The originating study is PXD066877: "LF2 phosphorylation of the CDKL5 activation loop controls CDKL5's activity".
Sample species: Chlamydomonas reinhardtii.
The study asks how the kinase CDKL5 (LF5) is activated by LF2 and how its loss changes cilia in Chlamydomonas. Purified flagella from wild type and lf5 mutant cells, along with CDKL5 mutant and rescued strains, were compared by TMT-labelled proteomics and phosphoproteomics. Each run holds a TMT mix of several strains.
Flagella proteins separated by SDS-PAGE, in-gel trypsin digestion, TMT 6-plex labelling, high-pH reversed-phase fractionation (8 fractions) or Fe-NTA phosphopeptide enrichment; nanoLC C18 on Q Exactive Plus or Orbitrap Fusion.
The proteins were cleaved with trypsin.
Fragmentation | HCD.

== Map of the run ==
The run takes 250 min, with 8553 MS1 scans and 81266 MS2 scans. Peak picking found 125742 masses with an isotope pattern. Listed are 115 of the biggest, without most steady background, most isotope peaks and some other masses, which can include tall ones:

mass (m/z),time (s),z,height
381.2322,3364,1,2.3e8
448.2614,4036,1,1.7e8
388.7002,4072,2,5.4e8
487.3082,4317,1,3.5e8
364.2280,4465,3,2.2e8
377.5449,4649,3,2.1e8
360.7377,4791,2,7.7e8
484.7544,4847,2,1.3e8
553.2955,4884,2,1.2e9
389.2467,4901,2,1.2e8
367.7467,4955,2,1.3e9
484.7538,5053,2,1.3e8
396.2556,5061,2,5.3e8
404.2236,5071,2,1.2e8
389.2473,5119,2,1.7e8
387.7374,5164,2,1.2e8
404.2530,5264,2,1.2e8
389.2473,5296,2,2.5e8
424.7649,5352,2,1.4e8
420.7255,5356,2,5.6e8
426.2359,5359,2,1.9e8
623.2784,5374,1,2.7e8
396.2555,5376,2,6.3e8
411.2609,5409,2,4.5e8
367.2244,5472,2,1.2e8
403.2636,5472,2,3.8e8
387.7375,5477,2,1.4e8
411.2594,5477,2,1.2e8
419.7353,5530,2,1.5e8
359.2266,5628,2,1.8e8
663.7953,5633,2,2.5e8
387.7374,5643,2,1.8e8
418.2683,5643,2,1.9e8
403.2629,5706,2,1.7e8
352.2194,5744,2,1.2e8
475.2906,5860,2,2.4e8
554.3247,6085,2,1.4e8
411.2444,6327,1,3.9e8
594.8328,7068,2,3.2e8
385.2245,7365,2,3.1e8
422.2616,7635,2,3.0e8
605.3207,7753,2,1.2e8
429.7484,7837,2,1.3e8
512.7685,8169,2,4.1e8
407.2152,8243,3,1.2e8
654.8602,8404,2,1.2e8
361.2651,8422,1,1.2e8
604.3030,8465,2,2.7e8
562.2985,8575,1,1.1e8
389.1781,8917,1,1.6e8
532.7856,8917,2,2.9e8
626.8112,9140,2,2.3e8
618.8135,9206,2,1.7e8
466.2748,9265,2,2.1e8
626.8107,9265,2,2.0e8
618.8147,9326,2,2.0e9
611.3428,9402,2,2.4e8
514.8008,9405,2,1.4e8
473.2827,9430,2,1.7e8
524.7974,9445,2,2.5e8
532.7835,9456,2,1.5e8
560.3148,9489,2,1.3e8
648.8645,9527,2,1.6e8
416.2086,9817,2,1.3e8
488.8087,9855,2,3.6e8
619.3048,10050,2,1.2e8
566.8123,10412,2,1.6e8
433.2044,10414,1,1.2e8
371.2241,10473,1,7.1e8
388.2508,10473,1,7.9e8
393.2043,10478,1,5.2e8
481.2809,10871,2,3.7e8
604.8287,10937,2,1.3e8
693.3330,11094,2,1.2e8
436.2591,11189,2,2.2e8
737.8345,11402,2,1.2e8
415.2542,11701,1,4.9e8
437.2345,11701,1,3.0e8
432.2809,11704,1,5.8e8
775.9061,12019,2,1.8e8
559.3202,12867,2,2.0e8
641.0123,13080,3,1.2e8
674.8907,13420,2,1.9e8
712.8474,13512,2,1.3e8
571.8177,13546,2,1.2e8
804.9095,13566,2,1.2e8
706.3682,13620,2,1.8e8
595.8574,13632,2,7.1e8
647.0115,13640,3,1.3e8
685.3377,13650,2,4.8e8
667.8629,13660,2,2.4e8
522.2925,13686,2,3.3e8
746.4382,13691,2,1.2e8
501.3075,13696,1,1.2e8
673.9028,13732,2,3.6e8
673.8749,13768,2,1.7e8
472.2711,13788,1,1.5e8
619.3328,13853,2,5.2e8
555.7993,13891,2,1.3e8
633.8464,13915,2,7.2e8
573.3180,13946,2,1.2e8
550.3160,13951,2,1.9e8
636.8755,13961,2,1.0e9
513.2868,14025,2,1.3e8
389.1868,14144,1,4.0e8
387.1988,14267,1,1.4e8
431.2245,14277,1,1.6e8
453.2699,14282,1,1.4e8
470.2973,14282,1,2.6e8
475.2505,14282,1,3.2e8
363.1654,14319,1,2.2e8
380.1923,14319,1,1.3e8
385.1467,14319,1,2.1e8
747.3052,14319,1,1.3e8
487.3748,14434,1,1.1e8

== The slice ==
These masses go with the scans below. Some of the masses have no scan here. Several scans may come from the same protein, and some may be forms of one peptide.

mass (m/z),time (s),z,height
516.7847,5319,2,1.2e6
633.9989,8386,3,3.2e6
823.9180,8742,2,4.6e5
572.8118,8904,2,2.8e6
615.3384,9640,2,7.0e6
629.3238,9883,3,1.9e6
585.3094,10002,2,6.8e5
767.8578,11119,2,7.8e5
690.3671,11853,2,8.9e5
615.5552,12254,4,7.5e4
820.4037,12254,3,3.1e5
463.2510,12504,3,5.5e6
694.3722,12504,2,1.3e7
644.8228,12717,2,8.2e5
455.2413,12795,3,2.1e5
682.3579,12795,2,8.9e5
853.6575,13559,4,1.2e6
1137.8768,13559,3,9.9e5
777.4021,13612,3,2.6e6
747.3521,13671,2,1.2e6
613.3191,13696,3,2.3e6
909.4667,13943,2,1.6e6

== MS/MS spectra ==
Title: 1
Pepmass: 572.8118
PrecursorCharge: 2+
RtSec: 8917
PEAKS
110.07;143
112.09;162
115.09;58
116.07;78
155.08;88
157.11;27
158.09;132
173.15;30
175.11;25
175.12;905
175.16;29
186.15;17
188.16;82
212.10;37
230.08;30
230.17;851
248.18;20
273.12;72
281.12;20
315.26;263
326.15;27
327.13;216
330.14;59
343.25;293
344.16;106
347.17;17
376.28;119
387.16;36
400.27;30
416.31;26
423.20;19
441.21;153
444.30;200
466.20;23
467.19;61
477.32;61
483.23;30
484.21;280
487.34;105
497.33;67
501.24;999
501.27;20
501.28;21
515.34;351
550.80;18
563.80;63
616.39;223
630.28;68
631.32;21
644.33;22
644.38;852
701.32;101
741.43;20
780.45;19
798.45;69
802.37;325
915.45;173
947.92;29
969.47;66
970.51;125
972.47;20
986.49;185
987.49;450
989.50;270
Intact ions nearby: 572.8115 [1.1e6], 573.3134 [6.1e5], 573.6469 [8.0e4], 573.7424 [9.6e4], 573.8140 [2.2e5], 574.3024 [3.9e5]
Best hit: (+229.16)-LTAEPGGDR - 99%
Fragment matches: 175.12 y(1) +R | 347.17 y(3) +GD | 501.24 y(5) +PG | 630.28 y(6) +E | 701.32 y(7) +A | 802.37 y(8) +T | 343.25 b(1) +(+229.16)-L | 444.30 b(2) +T | 515.34 b(3) +A | 644.38 b(4) +E | 741.43 b(5) +P | 798.45 b(6) +G | 970.51 b(8) +GD | 157.11 y(1)-H2O | 158.09 y(1)-NH3 | 273.12 y(2)-NH3 | 330.14 y(3)-NH3 | 387.16 y(4)-NH3 | 483.23 y(5)-H2O | 484.21 y(5)-NH3 | 497.33 b(3)-H2O | 780.45 b(6)-H2O | 315.26 a(1) | 416.31 a(2) | 487.34 a(3) | 616.39 a(4) | 563.80 parent-H2O++ | 155.08 internal-PG | 212.10 internal-PGG | 230.08 internal-GGD | 327.13 internal-PGGD | 112.09 imm. R-NH3 | 230.17 cleaved tag

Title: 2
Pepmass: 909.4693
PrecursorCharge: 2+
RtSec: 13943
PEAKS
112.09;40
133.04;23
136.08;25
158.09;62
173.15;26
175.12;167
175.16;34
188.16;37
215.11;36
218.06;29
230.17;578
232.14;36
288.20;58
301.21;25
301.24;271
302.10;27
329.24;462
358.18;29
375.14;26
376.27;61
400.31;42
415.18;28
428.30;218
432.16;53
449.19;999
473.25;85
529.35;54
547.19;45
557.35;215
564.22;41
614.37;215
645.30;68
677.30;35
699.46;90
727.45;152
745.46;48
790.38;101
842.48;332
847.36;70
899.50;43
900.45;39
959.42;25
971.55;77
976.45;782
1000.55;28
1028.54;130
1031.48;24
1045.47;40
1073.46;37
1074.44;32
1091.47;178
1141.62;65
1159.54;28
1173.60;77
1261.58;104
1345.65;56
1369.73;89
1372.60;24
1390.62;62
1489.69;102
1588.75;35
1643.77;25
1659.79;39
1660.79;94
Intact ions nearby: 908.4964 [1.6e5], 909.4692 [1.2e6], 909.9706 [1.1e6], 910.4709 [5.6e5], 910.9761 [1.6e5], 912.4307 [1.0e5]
Best hit: (+229.16)-VVEGLN(+0.98)GELLDGC(+57.02)GR - 99%
Fragment matches: 175.12 y(1) +R | 232.14 y(2) +G | 449.19 y(4) +GC(+57.02) | 564.22 y(5) +D | 677.30 y(6) +L | 790.38 y(7) +L | 976.45 y(9) +GE | 1091.47 y(10) +N(+0.98) | 1261.58 y(12) +GL | 1390.62 y(13) +E | 1489.69 y(14) +V | 329.24 b(1) +(+229.16)-V | 428.30 b(2) +V | 557.35 b(3) +E | 614.37 b(4) +G | 727.45 b(5) +L | 842.48 b(6) +N(+0.98) | 899.50 b(7) +G | 1028.54 b(8) +E | 1141.62 b(9) +L | 1369.73 b(11) +LD | 158.09 y(1)-NH3 | 215.11 y(2)-NH3 | 375.14 y(3)-NH3 | 432.16 y(4)-NH3 | 547.19 y(5)-NH3 | 959.42 y(9)-NH3 | 1073.46 y(10)-H2O | 1074.44 y(10)-NH3 | 1372.60 y(13)-H2O | 301.24 a(1) | 400.31 a(2) | 529.35 a(3) | 699.46 a(5) | 1000.55 a(8) | 900.45 parent-H2O++ | 218.06 internal-GC(+57.02) | 302.10 internal-N(+0.98)GE | 415.18 internal-EGLN(+0.98) | 112.09 imm. R-NH3 | 133.04 imm. C(cam) | 230.17 cleaved tag

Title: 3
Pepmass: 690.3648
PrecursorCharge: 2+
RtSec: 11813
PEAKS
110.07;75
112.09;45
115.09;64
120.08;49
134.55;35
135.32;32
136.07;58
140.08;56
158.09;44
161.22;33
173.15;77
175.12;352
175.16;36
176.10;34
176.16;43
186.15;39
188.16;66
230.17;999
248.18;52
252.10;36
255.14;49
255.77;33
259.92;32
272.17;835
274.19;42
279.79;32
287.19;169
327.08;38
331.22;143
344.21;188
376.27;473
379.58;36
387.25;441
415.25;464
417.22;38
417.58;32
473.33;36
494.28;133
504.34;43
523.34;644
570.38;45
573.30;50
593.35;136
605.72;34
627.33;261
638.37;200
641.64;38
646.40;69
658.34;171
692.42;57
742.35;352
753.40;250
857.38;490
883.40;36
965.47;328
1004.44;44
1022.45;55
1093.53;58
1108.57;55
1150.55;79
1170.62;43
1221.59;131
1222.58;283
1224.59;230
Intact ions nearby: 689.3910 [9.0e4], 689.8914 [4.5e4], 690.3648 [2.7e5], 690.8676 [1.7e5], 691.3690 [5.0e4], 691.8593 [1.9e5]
Best hit: (+229.16)-GGAPDDDFK(+229.16) - 99%
Fragment matches: 376.27 y(1) +K(+229.16) | 523.34 y(2) +F | 638.37 y(3) +D | 753.40 y(4) +D | 965.47 y(6) +PD | 1093.53 y(8) +GA | 287.19 b(1) +(+229.16)-G | 344.21 b(2) +G | 415.25 b(3) +A | 627.33 b(5) +PD | 742.35 b(6) +D | 857.38 b(7) +D | 1004.44 b(8) +F | 387.25 a(3) | 120.08 imm. F | 230.17 cleaved tag

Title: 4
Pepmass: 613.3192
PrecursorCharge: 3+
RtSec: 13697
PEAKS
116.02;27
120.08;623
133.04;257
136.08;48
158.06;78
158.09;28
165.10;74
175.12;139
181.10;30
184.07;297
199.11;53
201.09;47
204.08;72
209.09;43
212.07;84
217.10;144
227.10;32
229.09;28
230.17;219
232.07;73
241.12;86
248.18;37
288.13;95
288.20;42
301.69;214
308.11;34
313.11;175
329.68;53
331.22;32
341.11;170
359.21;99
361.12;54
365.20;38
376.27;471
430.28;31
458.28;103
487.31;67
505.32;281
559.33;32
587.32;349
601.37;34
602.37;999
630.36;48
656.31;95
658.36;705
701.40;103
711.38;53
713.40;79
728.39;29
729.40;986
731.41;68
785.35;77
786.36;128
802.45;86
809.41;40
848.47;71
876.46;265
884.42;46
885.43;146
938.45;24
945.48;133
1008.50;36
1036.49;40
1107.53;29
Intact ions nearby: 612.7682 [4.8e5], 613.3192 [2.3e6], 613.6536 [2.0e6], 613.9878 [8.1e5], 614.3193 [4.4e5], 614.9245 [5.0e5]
Best hit: (+229.16)-EVEAAFC(+57.02)AEPEK(+229.16) - 99%
Fragment matches: 376.27 y(1) +K(+229.16) | 505.32 y(2) +E | 602.37 y(3) +P | 301.69 y(3)++ | 731.41 y(4) +E | 802.45 y(5) +A | 359.21 b(1) +(+229.16)-E | 458.28 b(2) +V | 587.32 b(3) +E | 658.36 b(4) +A | 729.40 b(5) +A | 876.46 b(6) +F | 1036.49 b(7) +C(+57.02) | 1107.53 b(8) +A | 487.31 y(2)-H2O | 713.40 y(4)-H2O | 711.38 b(5)-H2O | 331.22 a(1) | 430.28 a(2) | 559.33 a(3) | 630.36 a(4) | 701.40 a(5) | 848.47 a(6) | 1008.50 a(7) | 199.11 internal-EP-CO | 201.09 internal-EA | 204.08 internal-C(+57.02)A-CO | 209.09 internal-EP-H2O | 227.10 internal-EP | 232.07 internal-C(+57.02)A | 308.11 internal-FC(+57.02) | 361.12 internal-C(+57.02)AE | 120.08 imm. F | 133.04 imm. C(cam) | 230.17 cleaved tag

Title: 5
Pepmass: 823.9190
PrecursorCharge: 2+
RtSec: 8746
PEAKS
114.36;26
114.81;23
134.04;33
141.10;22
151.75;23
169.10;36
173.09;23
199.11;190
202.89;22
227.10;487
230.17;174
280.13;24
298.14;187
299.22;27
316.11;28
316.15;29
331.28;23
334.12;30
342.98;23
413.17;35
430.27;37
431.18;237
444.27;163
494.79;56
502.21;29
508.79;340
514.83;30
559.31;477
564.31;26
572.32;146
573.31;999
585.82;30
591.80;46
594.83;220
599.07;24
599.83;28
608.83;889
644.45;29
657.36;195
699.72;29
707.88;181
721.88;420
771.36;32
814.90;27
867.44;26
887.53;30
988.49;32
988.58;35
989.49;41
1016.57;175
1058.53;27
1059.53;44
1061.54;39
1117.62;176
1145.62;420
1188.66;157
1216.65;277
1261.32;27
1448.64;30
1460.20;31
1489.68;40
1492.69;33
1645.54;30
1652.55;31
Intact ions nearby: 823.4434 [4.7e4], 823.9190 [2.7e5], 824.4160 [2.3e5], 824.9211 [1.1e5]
Best hit: (+229.16)-GK(+229.16)GGEEEAPEAD - 99%
Fragment matches: 134.04 y(1) +D | 334.12 y(3) +EA | 431.18 y(4) +P | 502.21 y(5) +A | 644.45 b(2) +(+229.16)-GK(+229.16) | 887.53 b(5) +GGE | 1016.57 b(6) +E | 508.79 b(6)++ | 1145.62 b(7) +E | 573.31 b(7)++ | 1216.65 b(8) +A | 608.83 b(8)++ | 657.36 b(9)++ +P | 721.88 b(10)++ +E | 316.11 y(3)-H2O | 413.17 y(4)-H2O | 564.31 b(7)-H2O++ | 599.83 b(8)-H2O++ | 988.58 a(6) | 1117.62 a(7) | 1188.66 a(8) | 814.90 parent-H2O++ | 141.10 internal-AP-CO | 169.10 internal-AP | 199.11 internal-PE-CO | 227.10 internal-PE | 280.13 internal-EAP-H2O | 298.14 internal-EAP | 230.17 cleaved tag

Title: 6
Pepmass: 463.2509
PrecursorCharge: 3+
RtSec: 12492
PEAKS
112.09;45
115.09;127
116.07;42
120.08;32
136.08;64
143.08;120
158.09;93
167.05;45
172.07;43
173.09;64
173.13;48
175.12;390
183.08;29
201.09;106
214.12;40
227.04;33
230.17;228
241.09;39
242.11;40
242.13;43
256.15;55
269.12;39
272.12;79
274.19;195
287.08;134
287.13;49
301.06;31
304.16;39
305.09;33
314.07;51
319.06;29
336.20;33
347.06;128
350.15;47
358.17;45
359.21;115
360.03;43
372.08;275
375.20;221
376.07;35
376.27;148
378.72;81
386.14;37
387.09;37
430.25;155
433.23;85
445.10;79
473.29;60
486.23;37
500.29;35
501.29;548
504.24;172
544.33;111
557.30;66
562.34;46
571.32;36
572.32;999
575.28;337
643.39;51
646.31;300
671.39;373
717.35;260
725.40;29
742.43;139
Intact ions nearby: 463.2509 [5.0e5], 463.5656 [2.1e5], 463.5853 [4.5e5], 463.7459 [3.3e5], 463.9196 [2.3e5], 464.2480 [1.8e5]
Best hit: (+229.16)-EAAAVAAAEAER - 99%
Fragment matches: 175.12 y(1) +R | 304.16 y(2) +E | 375.20 y(3) +A | 504.24 y(4) +E | 575.28 y(5) +A | 646.31 y(6) +A | 717.35 y(7) +A | 359.21 b(1) +(+229.16)-E | 430.25 b(2) +A | 501.29 b(3) +A | 572.32 b(4) +A | 671.39 b(5) +V | 742.43 b(6) +A | 158.09 y(1)-NH3 | 287.13 y(2)-NH3 | 358.17 y(3)-NH3 | 486.23 y(4)-H2O | 473.29 a(3) | 544.33 a(4) | 643.39 a(5) | 115.09 internal-AA-CO | 143.08 internal-AA | 173.09 internal-AE-CO | 183.08 internal-AE-H2O | 201.09 internal-AE | 214.12 internal-AAA | 272.12 internal-AAE | 112.09 imm. R-NH3 | 230.17 cleaved tag

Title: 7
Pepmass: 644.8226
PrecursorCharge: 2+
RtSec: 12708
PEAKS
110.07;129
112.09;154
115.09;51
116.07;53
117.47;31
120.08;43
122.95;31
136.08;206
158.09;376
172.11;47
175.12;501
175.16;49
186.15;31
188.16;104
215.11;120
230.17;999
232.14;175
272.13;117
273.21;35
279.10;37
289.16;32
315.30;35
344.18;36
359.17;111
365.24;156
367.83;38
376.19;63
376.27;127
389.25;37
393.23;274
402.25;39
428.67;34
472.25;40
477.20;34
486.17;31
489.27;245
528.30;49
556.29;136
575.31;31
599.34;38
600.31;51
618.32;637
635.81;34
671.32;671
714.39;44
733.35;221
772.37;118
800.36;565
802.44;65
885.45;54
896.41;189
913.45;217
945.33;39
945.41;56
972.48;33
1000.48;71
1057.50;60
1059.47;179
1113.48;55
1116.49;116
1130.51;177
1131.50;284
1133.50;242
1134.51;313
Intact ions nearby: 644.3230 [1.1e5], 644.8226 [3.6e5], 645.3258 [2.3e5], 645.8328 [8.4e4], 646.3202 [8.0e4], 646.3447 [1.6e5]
Best hit: (+229.16)-YYDELSGGR - 99%
Fragment matches: 175.12 y(1) +R | 232.14 y(2) +G | 289.16 y(3) +G | 376.19 y(4) +S | 489.27 y(5) +L | 618.32 y(6) +E | 733.35 y(7) +D | 896.41 y(8) +Y | 393.23 b(1) +(+229.16)-Y | 556.29 b(2) +Y | 671.32 b(3) +D | 800.36 b(4) +E | 913.45 b(5) +L | 1000.48 b(6) +S | 1057.50 b(7) +G | 158.09 y(1)-NH3 | 215.11 y(2)-NH3 | 272.13 y(3)-NH3 | 359.17 y(4)-NH3 | 472.25 y(5)-NH3 | 600.31 y(6)-H2O | 365.24 a(1) | 528.30 a(2) | 772.37 a(4) | 885.45 a(5) | 972.48 a(6) | 635.81 parent-H2O++ | 279.10 internal-YD | 112.09 imm. R-NH3 | 136.08 imm. Y | 230.17 cleaved tag

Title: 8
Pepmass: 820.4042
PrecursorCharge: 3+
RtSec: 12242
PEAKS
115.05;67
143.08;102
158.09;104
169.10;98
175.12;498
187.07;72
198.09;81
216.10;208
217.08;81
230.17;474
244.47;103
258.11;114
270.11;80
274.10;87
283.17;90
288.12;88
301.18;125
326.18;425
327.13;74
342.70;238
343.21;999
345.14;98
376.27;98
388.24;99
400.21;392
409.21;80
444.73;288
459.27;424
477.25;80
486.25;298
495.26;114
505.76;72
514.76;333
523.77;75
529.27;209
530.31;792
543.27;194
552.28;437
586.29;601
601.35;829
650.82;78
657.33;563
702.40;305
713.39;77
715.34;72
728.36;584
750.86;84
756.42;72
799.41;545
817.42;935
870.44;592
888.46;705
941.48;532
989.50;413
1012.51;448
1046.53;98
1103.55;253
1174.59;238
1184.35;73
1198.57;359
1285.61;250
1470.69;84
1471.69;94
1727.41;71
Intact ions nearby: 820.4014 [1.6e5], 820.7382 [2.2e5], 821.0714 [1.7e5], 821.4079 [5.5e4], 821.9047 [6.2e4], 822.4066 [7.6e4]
Best hit: (+229.16)-SAAAATDATGGASGEAAAAAAGGEPAR - 99%
Fragment matches: 175.12 y(1) +R | 343.21 y(3) +PA | 529.27 y(5) +GE | 586.29 y(6) +G | 657.33 y(7) +A | 728.36 y(8) +A | 799.41 y(9) +A | 400.21 y(9)++ | 870.44 y(10) +A | 941.48 y(11) +A | 1012.51 y(12) +A | 1198.57 y(14) +GE | 1285.61 y(15) +S | 1470.69 y(18) +GGA | 388.24 b(2) +(+229.16)-SA | 459.27 b(3) +A | 530.31 b(4) +A | 601.35 b(5) +A | 702.40 b(6) +T | 817.42 b(7) +D | 888.46 b(8) +A | 989.50 b(9) +T | 1046.53 b(10) +G | 1103.55 b(11) +G | 1174.59 b(12) +A | 158.09 y(1)-NH3 | 326.18 y(3)-NH3 | 115.05 internal-GG | 143.08 internal-AA | 169.10 internal-PA | 187.07 internal-DA | 198.09 internal-TGG-H2O | 216.10 internal-TGG | 217.08 internal-TD | 258.11 internal-GEA | 270.11 internal-ATD-H2O | 274.10 internal-SGE | 288.12 internal-ATD | 345.14 internal-DATG | 230.17 cleaved tag | 1471.69 y(18) iso1

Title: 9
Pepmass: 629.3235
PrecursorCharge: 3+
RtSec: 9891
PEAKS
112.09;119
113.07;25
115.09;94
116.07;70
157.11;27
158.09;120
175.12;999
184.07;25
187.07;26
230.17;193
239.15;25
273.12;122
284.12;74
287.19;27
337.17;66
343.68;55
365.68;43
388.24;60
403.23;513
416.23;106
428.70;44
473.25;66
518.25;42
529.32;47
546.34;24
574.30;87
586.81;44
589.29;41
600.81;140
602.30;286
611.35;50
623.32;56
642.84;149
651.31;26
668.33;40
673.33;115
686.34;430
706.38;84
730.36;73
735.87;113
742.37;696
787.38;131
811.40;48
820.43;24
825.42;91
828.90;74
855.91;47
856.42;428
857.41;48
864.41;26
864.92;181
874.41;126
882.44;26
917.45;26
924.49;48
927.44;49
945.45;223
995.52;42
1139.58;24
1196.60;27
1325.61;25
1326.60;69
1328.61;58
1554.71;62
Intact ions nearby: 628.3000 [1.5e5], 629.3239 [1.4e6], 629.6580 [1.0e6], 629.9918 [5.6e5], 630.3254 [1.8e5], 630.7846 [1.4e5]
Best hit: (+229.16)-GEGEAGGSAVRPADLDR - 99%
Fragment matches: 175.12 y(1) +R | 403.23 y(3) +LD | 518.25 y(4) +D | 589.29 y(5) +A | 686.34 y(6) +P | 343.68 y(6)++ | 642.84 y(13)++ | 735.87 y(15)++ +GE | 287.19 b(1) +(+229.16)-G | 416.23 b(2) +E | 473.25 b(3) +G | 602.30 b(4) +E | 673.33 b(5) +A | 730.36 b(6) +G | 787.38 b(7) +G | 874.41 b(8) +S | 945.45 b(9) +A | 600.81 b(11)++ +VR | 742.37 b(14)++ +PAD | 856.42 b(16)++ +LD | 157.11 y(1)-H2O | 158.09 y(1)-NH3 | 273.12 y(2)-NH3 | 668.33 y(6)-H2O | 825.42 y(7)-NH3 | 924.49 y(8)-NH3 | 995.52 y(9)-NH3 | 1139.58 y(11)-NH3 | 1196.60 y(12)-NH3 | 927.44 b(9)-H2O | 388.24 a(2) | 574.30 a(4) | 917.45 a(9) | 623.32 parent-H2O+++ | 187.07 internal-EG | 284.12 internal-PAD | 112.09 imm. R-NH3 | 230.17 cleaved tag

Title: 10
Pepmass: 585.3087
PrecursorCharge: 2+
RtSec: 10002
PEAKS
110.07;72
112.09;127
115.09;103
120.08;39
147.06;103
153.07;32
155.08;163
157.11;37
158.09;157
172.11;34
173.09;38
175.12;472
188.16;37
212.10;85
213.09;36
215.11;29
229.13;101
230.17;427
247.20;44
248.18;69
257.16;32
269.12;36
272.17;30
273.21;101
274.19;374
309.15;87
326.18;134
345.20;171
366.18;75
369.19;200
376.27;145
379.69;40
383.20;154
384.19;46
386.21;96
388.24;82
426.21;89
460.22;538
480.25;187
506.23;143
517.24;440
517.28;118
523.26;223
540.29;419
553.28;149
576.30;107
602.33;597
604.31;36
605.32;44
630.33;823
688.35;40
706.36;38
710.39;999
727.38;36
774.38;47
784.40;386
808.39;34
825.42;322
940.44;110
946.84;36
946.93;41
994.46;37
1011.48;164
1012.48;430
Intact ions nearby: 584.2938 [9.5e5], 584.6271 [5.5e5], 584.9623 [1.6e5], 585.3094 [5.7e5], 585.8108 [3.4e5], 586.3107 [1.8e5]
Best hit: (+229.16)-DDGLPGPGGR - 99%
Fragment matches: 175.12 y(1) +R | 386.21 y(4) +PGG | 540.29 y(6) +PG | 710.39 y(8) +GL | 825.42 y(9) +D | 345.20 b(1) +(+229.16)-D | 460.22 b(2) +D | 517.24 b(3) +G | 630.33 b(4) +L | 727.38 b(5) +P | 784.40 b(6) +G | 157.11 y(1)-H2O | 158.09 y(1)-NH3 | 215.11 y(2)-NH3 | 369.19 y(4)-NH3 | 426.21 y(5)-NH3 | 523.26 y(6)-NH3 | 808.39 y(9)-NH3 | 602.33 a(4) | 576.30 parent-H2O++ | 155.08 internal-PG | 212.10 internal-GPG | 269.12 internal-GPGG | 309.15 internal-PGPG | 366.18 internal-PGPGG | 112.09 imm. R-NH3 | 230.17 cleaved tag

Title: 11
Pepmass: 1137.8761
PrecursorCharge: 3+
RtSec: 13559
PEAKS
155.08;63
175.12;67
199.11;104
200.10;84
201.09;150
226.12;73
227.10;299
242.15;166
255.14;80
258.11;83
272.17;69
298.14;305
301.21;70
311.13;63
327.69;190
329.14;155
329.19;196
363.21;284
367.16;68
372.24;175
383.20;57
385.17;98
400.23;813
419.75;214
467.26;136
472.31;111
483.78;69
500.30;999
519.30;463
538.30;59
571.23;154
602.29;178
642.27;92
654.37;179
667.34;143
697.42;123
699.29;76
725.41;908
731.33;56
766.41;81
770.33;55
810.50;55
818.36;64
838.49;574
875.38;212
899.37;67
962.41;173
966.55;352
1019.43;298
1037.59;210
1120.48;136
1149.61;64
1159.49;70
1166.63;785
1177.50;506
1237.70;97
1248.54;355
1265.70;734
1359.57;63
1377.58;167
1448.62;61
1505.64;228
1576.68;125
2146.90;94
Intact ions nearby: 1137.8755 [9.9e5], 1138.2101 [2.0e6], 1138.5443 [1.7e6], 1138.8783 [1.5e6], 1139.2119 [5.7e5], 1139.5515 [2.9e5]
Best hit: (+229.16)-AAQPGALQAEVPEASGEAGAEAGTGSGSESDAGPR - 99%
Fragment matches: 175.12 y(1) +R | 272.17 y(2) +P | 329.19 y(3) +G | 400.23 y(4) +A | 602.29 y(6) +SD | 731.33 y(7) +E | 818.36 y(8) +S | 875.38 y(9) +G | 962.41 y(10) +S | 1019.43 y(11) +G | 1120.48 y(12) +T | 1177.50 y(13) +G | 1248.54 y(14) +A | 1377.58 y(15) +E | 1448.62 y(16) +A | 1505.64 y(17) +G | 1576.68 y(18) +A | 2146.90 y(24) | 301.21 b(1) +(+229.16)-A | 372.24 b(2) +A | 500.30 b(3) +Q | 654.37 b(5) +PG | 725.41 b(6) +A | 838.49 b(7) +L | 966.55 b(8) +Q | 1037.59 b(9) +A | 1166.63 b(10) +E | 1265.70 b(11) +V | 255.14 y(2)-NH3 | 383.20 y(4)-NH3 | 1159.49 y(13)-H2O | 1359.57 y(15)-H2O | 1149.61 b(10)-NH3 | 472.31 a(3) | 697.42 a(6) | 810.50 a(7) | 1237.70 a(11) | 155.08 internal-PG | 199.11 internal-PE-CO | 200.10 internal-AQ | 201.09 internal-AE | 226.12 internal-QP | 227.10 internal-PE | 242.15 internal-LQ | 258.11 internal-GEA | 298.14 internal-PEA | 311.13 internal-QAE-H2O | 329.14 internal-QAE | 385.17 internal-PEAS | 467.26 internal-PGALQ | 538.30 internal-PGALQA | 571.23 internal-PEASGE

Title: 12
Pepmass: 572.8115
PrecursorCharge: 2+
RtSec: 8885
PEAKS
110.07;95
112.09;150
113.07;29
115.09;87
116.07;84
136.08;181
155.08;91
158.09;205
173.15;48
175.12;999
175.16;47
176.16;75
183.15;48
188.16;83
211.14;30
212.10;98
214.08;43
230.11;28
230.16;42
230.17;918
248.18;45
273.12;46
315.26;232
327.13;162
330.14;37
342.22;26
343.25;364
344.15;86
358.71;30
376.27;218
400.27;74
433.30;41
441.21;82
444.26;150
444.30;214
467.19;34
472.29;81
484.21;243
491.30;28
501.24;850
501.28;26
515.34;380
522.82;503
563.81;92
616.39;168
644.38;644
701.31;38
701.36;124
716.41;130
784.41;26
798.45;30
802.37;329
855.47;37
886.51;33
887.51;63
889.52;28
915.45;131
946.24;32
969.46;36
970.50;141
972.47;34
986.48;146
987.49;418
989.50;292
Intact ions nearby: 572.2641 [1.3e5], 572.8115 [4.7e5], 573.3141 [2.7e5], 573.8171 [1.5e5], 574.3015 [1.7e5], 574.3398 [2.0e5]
Same precursor as scan 1. Recurring here: that scan's b(3), b(4), b(6), b(8), y(1), y(5), y(7) and y(8).
Best hit: (+229.16)-LTAEPGGDR - 99%
Fragment matches: 175.12 y(1) +R | 501.24 y(5) | 701.31 y(7) +AE | 802.37 y(8) +T | 343.25 b(1) +(+229.16)-L | 444.30 b(2) +T | 515.34 b(3) +A | 644.38 b(4) +E | 798.45 b(6) +PG | 855.47 b(7) +G | 970.50 b(8) +D | 158.09 y(1)-NH3 | 273.12 y(2)-NH3 | 330.14 y(3)-NH3 | 484.21 y(5)-NH3 | 315.26 a(1) | 616.39 a(4) | 563.81 parent-H2O++ | 155.08 internal-PG | 212.10 internal-PGG | 327.13 internal-PGGD | 112.09 imm. R-NH3 | 230.17 cleaved tag

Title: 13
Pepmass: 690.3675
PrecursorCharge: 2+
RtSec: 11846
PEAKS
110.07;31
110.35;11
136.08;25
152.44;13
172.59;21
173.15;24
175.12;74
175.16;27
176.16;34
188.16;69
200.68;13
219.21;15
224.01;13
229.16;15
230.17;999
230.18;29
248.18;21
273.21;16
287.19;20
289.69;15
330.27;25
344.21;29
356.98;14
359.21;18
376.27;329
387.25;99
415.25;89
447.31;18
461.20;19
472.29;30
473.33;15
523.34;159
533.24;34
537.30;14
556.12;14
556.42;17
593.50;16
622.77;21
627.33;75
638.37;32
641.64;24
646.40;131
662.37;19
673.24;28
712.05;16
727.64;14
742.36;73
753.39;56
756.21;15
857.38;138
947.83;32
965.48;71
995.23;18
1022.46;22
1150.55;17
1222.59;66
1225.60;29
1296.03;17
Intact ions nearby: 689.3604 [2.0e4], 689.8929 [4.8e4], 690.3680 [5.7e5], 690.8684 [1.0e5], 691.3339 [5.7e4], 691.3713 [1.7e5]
The same precursor as scan 3. Shared peaks include scan 3's b(5), b(6), b(7), y(1), y(2), y(3), y(4) and y(6).
Best hit: (+229.16)-GGAPDDDFK(+229.16) - 99%
Fragment matches: 376.27 y(1) +K(+229.16) | 523.34 y(2) +F | 638.37 y(3) +D | 753.39 y(4) +D | 965.48 y(6) +PD | 287.19 b(1) +(+229.16)-G | 344.21 b(2) +G | 415.25 b(3) +A | 627.33 b(5) +PD | 742.36 b(6) +D | 857.38 b(7) +D | 387.25 a(3) | 230.17 cleaved tag

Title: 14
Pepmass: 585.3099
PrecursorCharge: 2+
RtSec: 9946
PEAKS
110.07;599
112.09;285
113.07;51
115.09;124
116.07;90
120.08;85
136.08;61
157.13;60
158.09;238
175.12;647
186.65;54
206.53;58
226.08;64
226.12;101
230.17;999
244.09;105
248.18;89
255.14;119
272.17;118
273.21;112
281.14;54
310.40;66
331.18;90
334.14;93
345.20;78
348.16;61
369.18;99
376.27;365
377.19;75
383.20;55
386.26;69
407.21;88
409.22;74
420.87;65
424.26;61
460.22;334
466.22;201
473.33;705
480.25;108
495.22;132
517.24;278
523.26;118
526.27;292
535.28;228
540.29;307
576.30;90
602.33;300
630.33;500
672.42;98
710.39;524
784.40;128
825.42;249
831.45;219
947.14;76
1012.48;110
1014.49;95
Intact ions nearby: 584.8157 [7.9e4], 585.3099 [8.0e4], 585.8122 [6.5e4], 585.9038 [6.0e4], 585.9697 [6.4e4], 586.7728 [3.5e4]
Same precursor as scan 10. The peaks in common include scan 10's b(2), b(3), b(4), b(6), y(1), y(6), y(8) and y(9).
Best hit: (+229.16)-DDGLPGPGGR - 99%
Fragment matches: 175.12 y(1) +R | 540.29 y(6) | 710.39 y(8) +GL | 825.42 y(9) +D | 345.20 b(1) +(+229.16)-D | 460.22 b(2) +D | 517.24 b(3) +G | 630.33 b(4) +L | 784.40 b(6) +PG | 158.09 y(1)-NH3 | 369.18 y(4)-NH3 | 523.26 y(6)-NH3 | 602.33 a(4) | 576.30 parent-H2O++ | 112.09 imm. R-NH3 | 230.17 cleaved tag

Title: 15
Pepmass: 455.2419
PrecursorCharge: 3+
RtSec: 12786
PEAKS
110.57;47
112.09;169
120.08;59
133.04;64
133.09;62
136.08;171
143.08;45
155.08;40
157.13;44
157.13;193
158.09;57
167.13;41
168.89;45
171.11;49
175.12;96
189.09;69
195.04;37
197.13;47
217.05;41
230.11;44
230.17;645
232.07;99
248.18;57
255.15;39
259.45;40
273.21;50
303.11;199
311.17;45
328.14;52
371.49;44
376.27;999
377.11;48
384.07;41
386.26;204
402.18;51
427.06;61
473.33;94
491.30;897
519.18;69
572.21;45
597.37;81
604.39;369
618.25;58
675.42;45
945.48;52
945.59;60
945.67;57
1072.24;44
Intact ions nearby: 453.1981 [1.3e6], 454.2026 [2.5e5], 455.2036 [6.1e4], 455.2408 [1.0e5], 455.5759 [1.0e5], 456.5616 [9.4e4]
Best hit: SEC(+57.02)AAVAALDK(+229.16) - 99%
Fragment matches: 376.27 y(1) +K(+229.16) | 491.30 y(2) +D | 604.39 y(3) +L | 675.42 y(4) +A | 377.11 b(3) +SEC(+57.02) | 519.18 b(5) +AA | 618.25 b(6) +V | 189.09 a(2) | 143.08 internal-AA | 171.11 internal-AV | 232.07 internal-C(+57.02)A | 303.11 internal-C(+57.02)AA | 402.18 internal-C(+57.02)AAV | 133.04 imm. C(cam) | 230.17 cleaved tag

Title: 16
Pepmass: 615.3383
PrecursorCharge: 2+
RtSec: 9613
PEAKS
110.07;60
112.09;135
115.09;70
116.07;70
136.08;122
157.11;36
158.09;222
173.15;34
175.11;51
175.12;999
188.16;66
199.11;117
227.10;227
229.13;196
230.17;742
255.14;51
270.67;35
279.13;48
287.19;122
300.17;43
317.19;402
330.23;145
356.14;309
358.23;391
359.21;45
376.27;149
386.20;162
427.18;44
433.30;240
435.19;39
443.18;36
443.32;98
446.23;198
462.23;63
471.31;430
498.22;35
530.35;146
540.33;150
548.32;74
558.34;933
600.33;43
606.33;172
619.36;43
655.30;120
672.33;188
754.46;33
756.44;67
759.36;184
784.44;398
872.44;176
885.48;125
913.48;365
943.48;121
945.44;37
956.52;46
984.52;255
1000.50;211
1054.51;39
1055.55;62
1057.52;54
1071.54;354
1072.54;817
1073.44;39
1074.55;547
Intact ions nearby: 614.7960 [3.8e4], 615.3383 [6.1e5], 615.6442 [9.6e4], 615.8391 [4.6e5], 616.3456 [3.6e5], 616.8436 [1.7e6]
Best hit: (+229.16)-GALSPEEAAR - 99%
Fragment matches: 175.12 y(1) +R | 317.19 y(3) +AA | 446.23 y(4) +E | 672.33 y(6) +PE | 759.36 y(7) +S | 872.44 y(8) +L | 943.48 y(9) +A | 287.19 b(1) +(+229.16)-G | 358.23 b(2) +A | 471.31 b(3) +L | 558.34 b(4) +S | 784.44 b(6) +PE | 913.48 b(7) +E | 984.52 b(8) +A | 1055.55 b(9) +A | 157.11 y(1)-H2O | 158.09 y(1)-NH3 | 229.13 y(2)-NH3 | 300.17 y(3)-NH3 | 279.13 y(5)-H2O++ | 655.30 y(6)-NH3 | 540.33 b(4)-H2O | 330.23 a(2) | 443.32 a(3) | 530.35 a(4) | 756.44 a(6) | 885.48 a(7) | 956.52 a(8) | 606.33 parent-H2O++ | 199.11 internal-PE-CO | 227.10 internal-PE | 356.14 internal-PEE | 427.18 internal-PEEA | 443.18 internal-SPEE | 498.22 internal-PEEAA | 112.09 imm. R-NH3 | 230.17 cleaved tag

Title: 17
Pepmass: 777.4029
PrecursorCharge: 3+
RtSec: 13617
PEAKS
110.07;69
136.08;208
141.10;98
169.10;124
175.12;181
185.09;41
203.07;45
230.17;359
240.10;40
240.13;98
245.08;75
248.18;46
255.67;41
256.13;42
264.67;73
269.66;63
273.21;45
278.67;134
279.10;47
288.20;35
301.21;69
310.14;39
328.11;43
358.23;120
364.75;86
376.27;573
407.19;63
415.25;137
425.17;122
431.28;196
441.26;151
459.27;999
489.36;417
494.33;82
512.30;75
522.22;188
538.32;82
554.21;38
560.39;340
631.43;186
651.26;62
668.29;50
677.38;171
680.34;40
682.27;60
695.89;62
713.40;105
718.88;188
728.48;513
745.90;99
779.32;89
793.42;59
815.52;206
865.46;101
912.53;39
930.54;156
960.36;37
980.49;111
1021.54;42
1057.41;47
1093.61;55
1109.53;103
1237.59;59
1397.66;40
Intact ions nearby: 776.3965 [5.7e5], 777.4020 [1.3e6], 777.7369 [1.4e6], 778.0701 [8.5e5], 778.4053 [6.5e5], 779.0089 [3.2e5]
Best hit: (+229.16)-AGTPPPDDEQYDSPAALK(+229.16) - 99%
Fragment matches: 376.27 y(1) +K(+229.16) | 489.36 y(2) +L | 560.39 y(3) +A | 631.43 y(4) +A | 728.48 y(5) +P | 364.75 y(5)++ | 815.52 y(6) +S | 930.54 y(7) +D | 1093.61 y(8) +Y | 301.21 b(1) +(+229.16)-A | 358.23 b(2) +G | 459.27 b(3) +T | 865.46 b(7) | 980.49 b(8) +D | 1109.53 b(9) +E | 1237.59 b(10) +Q | 912.53 y(7)-H2O | 441.26 b(3)-H2O | 538.32 b(4)-H2O | 273.21 a(1) | 431.28 a(3) | 141.10 internal-PA-CO | 169.10 internal-PA | 185.09 internal-SP | 203.07 internal-DS | 240.13 internal-PAA | 245.08 internal-DE | 256.13 internal-GTP | 279.10 internal-YD | 310.14 internal-PPD | 328.11 internal-PDD | 407.19 internal-PPPD | 425.17 internal-PPDD | 522.22 internal-PPPDD | 554.21 internal-PPDDE | 651.26 internal-PPPDDE | 682.27 internal-PPDDEQ | 136.08 imm. Y | 230.17 cleaved tag

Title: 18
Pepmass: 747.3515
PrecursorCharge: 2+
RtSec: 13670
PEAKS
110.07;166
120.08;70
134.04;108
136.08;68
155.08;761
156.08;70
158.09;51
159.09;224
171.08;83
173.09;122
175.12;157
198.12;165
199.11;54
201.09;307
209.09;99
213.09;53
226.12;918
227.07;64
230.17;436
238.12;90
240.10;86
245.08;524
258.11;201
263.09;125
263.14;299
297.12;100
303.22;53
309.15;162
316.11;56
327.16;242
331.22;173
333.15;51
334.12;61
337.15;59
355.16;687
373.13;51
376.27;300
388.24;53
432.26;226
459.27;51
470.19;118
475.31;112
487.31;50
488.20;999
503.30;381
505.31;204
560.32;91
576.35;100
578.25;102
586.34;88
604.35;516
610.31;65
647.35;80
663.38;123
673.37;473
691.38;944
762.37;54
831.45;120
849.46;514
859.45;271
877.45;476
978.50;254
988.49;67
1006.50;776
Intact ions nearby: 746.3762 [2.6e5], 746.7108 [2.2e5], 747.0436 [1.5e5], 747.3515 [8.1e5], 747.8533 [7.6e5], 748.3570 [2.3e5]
Best hit: (+229.16)-TTATSWEPGAED - 99%
Fragment matches: 134.04 y(1) +D | 263.09 y(2) +E | 334.12 y(3) +A | 488.20 y(5) +PG | 331.22 b(1) +(+229.16)-T | 432.26 b(2) +T | 503.30 b(3) +A | 604.35 b(4) +T | 691.38 b(5) +S | 877.45 b(6) +W | 1006.50 b(7) +E | 245.08 y(2)-H2O | 373.13 y(4)-H2O | 470.19 y(5)-H2O | 586.34 b(4)-H2O | 673.37 b(5)-H2O | 859.45 b(6)-H2O | 988.49 b(7)-H2O | 303.22 a(1) | 475.31 a(3) | 576.35 a(4) | 663.38 a(5) | 849.46 a(6) | 978.50 a(7) | 155.08 internal-PG | 173.09 internal-TA | 201.09 internal-AE | 226.12 internal-PGA | 240.10 internal-GAE-H2O | 258.11 internal-GAE | 355.16 internal-EPGA | 159.09 imm. W | 230.17 cleaved tag

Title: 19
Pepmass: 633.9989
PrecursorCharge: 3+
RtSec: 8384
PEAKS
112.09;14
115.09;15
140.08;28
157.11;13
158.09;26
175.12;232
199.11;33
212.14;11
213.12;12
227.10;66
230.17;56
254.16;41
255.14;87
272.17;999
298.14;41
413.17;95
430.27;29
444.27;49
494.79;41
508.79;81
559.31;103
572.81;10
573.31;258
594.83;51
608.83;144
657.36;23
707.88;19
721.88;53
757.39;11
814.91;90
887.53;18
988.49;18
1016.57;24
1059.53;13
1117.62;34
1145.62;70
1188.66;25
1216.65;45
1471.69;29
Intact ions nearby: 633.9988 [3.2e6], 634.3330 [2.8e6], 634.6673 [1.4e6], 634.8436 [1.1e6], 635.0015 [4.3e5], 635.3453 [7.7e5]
Against scan 5, the neutral mass is about 253.15 Da heavier. Shared peaks include scan 5's b(6), b(6)++, b(7), b(7)++, b(8), b(8)++, b(9)++ and b(10)++.
Best hit: (+229.16)-GK(+229.16)GGEEEAPEADPR - 99%
Fragment matches: 175.12 y(1) +R | 272.17 y(2) +P | 887.53 b(5) | 444.27 b(5)++ | 1016.57 b(6) +E | 508.79 b(6)++ | 1145.62 b(7) +E | 573.31 b(7)++ | 1216.65 b(8) +A | 608.83 b(8)++ | 657.36 b(9)++ +P | 721.88 b(10)++ +E | 757.39 b(11)++ +A | 814.91 b(12)++ +D | 157.11 y(1)-H2O | 158.09 y(1)-NH3 | 254.16 y(2)-H2O | 255.14 y(2)-NH3 | 1117.62 a(7) | 1188.66 a(8) | 199.11 internal-PE-CO | 227.10 internal-PE | 298.14 internal-EAP | 413.17 internal-PEAD | 112.09 imm. R-NH3 | 230.17 cleaved tag

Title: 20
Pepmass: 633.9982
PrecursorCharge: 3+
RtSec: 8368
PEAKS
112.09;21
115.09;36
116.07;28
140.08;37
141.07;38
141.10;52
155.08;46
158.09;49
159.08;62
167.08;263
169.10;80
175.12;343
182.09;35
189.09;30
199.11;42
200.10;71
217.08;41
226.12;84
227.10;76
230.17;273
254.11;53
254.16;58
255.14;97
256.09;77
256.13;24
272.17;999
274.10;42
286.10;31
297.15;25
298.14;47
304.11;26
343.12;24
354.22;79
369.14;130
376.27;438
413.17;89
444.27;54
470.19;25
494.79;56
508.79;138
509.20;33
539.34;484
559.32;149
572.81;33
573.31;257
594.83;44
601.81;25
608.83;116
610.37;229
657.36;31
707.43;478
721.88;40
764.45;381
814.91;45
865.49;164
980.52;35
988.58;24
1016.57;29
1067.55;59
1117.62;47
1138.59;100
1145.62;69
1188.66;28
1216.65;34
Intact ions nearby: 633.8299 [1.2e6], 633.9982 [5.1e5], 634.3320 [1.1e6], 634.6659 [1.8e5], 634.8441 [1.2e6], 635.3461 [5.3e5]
Same precursor as scan 19 and at about the same time. The peaks in common include that scan's b(7)++, b(8), b(8)++, b(9)++, b(10)++, b(12)++, y(1) and y(2).
Best hit: (+229.16)-GK(+229.16)GGEEEAPEADPR - 99%
Fragment matches: 175.12 y(1) +R | 272.17 y(2) +P | 444.27 b(5)++ | 1016.57 b(6) +E | 508.79 b(6)++ | 1145.62 b(7) +E | 573.31 b(7)++ | 1216.65 b(8) +A | 608.83 b(8)++ | 657.36 b(9)++ +P | 721.88 b(10)++ +E | 814.91 b(12)++ +AD | 158.09 y(1)-NH3 | 254.16 y(2)-H2O | 255.14 y(2)-NH3 | 988.58 a(6) | 1117.62 a(7) | 1188.66 a(8) | 298.14 internal-EAP | 413.17 internal-PEAD | 112.09 imm. R-NH3 | 230.17 cleaved tag

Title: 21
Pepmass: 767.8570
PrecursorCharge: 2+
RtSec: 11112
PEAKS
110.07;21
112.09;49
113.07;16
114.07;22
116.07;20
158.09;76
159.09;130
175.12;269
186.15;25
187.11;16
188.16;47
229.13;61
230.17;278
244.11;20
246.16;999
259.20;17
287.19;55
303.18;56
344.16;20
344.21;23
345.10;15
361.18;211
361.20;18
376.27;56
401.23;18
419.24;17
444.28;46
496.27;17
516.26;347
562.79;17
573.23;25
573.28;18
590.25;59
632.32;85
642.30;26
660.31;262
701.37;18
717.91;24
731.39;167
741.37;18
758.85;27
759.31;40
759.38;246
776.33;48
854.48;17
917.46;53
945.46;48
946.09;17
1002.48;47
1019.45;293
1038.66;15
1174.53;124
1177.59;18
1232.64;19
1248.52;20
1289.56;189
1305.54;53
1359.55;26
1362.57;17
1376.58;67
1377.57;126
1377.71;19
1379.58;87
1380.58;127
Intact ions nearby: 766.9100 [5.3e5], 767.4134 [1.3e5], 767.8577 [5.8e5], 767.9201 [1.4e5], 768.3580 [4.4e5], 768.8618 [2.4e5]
Best hit: (+229.16)-GGGDGSVWGGDDAR - 99%
Fragment matches: 175.12 y(1) +R | 246.16 y(2) +A | 361.18 y(3) +D | 590.25 y(6) +GGD | 776.33 y(7) +W | 1019.45 y(10) +GSV | 1248.52 y(13) +GGD | 287.19 b(1) +(+229.16)-G | 344.21 b(2) +G | 401.23 b(3) +G | 516.26 b(4) +D | 573.28 b(5) +G | 660.31 b(6) +S | 759.38 b(7) +V | 945.46 b(8) +W | 1002.48 b(9) +G | 1174.53 b(11) +GD | 1289.56 b(12) +D | 158.09 y(1)-NH3 | 229.13 y(2)-NH3 | 344.16 y(3)-NH3 | 573.23 y(6)-NH3 | 759.31 y(7)-NH3 | 642.30 b(6)-H2O | 741.37 b(7)-H2O | 259.20 a(1) | 632.32 a(6) | 731.39 a(7) | 917.46 a(8) | 758.85 parent-H2O++ | 187.11 internal-SV | 244.11 internal-WG | 345.10 internal-GGDD | 112.09 imm. R-NH3 | 159.09 imm. W | 230.17 cleaved tag

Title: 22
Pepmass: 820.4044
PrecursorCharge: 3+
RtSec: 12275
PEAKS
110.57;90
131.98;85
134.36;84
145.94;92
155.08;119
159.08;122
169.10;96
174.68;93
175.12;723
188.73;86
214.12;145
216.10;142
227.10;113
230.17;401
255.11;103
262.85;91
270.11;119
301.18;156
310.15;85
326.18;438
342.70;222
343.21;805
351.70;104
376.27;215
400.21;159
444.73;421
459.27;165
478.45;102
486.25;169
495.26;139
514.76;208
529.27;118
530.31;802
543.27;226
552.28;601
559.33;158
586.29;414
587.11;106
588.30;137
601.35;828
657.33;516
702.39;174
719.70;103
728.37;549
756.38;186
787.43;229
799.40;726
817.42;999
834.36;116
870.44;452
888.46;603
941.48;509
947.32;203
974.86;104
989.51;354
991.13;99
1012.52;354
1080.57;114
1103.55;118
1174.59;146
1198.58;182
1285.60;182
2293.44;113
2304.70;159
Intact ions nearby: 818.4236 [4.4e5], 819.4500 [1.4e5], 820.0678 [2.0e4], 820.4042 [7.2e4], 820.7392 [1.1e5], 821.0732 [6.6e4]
The same precursor as scan 8. The peaks in common include that scan's y(8), y(9), y(9)++, y(10), y(11), y(12), y(14) and y(15).
Best hit: (+229.16)-SAAAATDATGGASGEAAAAAAGGEPAR - 99%
Fragment matches: 175.12 y(1) +R | 343.21 y(3) +PA | 529.27 y(5) +GE | 586.29 y(6) +G | 657.33 y(7) +A | 728.37 y(8) +A | 799.40 y(9) +A | 400.21 y(9)++ | 870.44 y(10) +A | 941.48 y(11) +A | 1012.52 y(12) +A | 1198.58 y(14) +GE | 1285.60 y(15) +S | 459.27 b(3) +(+229.16)-SAA | 530.31 b(4) +A | 601.35 b(5) +A | 702.39 b(6) +T | 817.42 b(7) +D | 888.46 b(8) +A | 989.51 b(9) +T | 1103.55 b(11) +GG | 1174.59 b(12) +A | 326.18 y(3)-NH3 | 159.08 internal-TG | 169.10 internal-PA | 214.12 internal-AAA | 216.10 internal-TGG | 227.10 internal-EP | 230.17 cleaved tag

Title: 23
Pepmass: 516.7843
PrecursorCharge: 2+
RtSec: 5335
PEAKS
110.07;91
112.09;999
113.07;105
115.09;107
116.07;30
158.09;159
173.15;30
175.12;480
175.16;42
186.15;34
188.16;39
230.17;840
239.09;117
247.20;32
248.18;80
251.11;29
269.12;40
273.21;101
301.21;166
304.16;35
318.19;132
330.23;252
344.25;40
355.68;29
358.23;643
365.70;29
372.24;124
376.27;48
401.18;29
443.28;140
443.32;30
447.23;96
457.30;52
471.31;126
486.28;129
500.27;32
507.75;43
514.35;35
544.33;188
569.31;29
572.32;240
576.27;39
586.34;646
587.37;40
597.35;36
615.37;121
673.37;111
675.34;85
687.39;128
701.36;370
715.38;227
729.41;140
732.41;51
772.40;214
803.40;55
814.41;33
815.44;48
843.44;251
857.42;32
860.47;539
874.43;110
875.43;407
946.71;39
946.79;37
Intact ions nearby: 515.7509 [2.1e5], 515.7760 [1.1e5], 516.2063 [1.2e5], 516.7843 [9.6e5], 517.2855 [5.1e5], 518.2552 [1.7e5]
Best hit: (+229.16)-QVSANER - 90%
Fragment matches: 175.12 y(1) +R | 304.16 y(2) +E | 576.27 y(5) +SAN | 675.34 y(6) +V | 358.23 b(1) +(+229.16)-Q | 457.30 b(2) +V | 544.33 b(3) +S | 615.37 b(4) +A | 729.41 b(5) +N | 158.09 y(1)-NH3 | 401.18 y(3)-NH3 | 597.35 b(4)-H2O | 330.23 a(1) | 587.37 a(4) | 112.09 imm. R-NH3 | 230.17 cleaved tag

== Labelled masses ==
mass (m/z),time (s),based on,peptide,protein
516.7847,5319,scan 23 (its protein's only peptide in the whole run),(+229.16)-QVSANER,Uncharacterized protein (A0A2K3DWZ6) (rests on one peptide)
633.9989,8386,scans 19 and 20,(+229.16)-GK(+229.16)GGEEEAPEADPR,CPC1
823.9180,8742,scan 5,(+229.16)-GK(+229.16)GGEEEAPEAD,CPC1
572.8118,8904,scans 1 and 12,(+229.16)-LTAEPGGDR,Uncharacterized protein (A0A2K3DSM6)
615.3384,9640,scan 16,(+229.16)-GALSPEEAAR,YdbS-like PH domain-containing protein (A0A2K3E6F2)
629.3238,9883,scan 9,(+229.16)-GEGEAGGSAVRPADLDR,Uncharacterized protein (A0A2K3DSM6)
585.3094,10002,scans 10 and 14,(+229.16)-DDGLPGPGGR,Uncharacterized protein (A0A2K3DSM6)
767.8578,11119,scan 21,(+229.16)-GGGDGSVWGGDDAR,Uncharacterized protein (A0A2K3DSM6)
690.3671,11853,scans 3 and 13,(+229.16)-GGAPDDDFK(+229.16),Uncharacterized protein (A0A2K3DSM6)
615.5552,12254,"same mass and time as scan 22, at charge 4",(+229.16)-SAAAATDATGGASGEAAAAAAGGEPAR,Uncharacterized protein (A0A2K3DSM6)
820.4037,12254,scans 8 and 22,(+229.16)-SAAAATDATGGASGEAAAAAAGGEPAR,Uncharacterized protein (A0A2K3DSM6)
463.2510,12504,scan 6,(+229.16)-EAAAVAAAEAER,CPC1
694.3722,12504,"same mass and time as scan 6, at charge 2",(+229.16)-EAAAVAAAEAER,CPC1
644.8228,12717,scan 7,(+229.16)-YYDELSGGR,Uncharacterized protein (A0A2K3DSM6)
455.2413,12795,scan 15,SEC(+57.02)AAVAALDK(+229.16),CPC1
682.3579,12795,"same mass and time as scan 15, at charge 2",SEC(+57.02)AAVAALDK(+229.16),CPC1
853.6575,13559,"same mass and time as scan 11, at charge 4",(+229.16)-AAQPGALQAEVPEASGEAGAEAGTGSGSESDAGPR,CPC1
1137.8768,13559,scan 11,(+229.16)-AAQPGALQAEVPEASGEAGAEAGTGSGSESDAGPR,CPC1
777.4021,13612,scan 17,(+229.16)-AGTPPPDDEQYDSPAALK(+229.16),CPC1
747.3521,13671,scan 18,(+229.16)-TTATSWEPGAED,CPC1
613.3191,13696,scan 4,(+229.16)-EVEAAFC(+57.02)AEPEK(+229.16),YdbS-like PH domain-containing protein (A0A2K3E6F2)
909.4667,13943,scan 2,(+229.16)-VVEGLN(+0.98)GELLDGC(+57.02)GR,CPC1

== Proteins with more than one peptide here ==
- Scans 1, 3, 7, 8, 9, 10, 12, 13, 14, 21 and 22: 7 peptides of Uncharacterized protein (CHLRE_05g234640v5, A0A2K3DSM6). These scans cover residues 1397-1406, 1494-1502, 1584-1592, 1827-1853, 2251-2264, 3079-3095 and 3400-3408 of its 3529 residues.
- Scans 2, 5, 6, 11, 15, 17, 18, 19 and 20: 8 peptides of Central pair complex 1 (CPC1, Q6J4H1). These scans cover residues 1090-1101, 1387-1398, 1418-1446, 1490-1500, 1678-1712 and 1731-1748 of its 1929 residues.
- Scans 4 and 16: 2 peptides of YdbS-like PH domain-containing protein (CHLRE_01g025350v5, A0A2K3E6F2). These scans cover residues 69-80 and 134-143 of its 189 residues.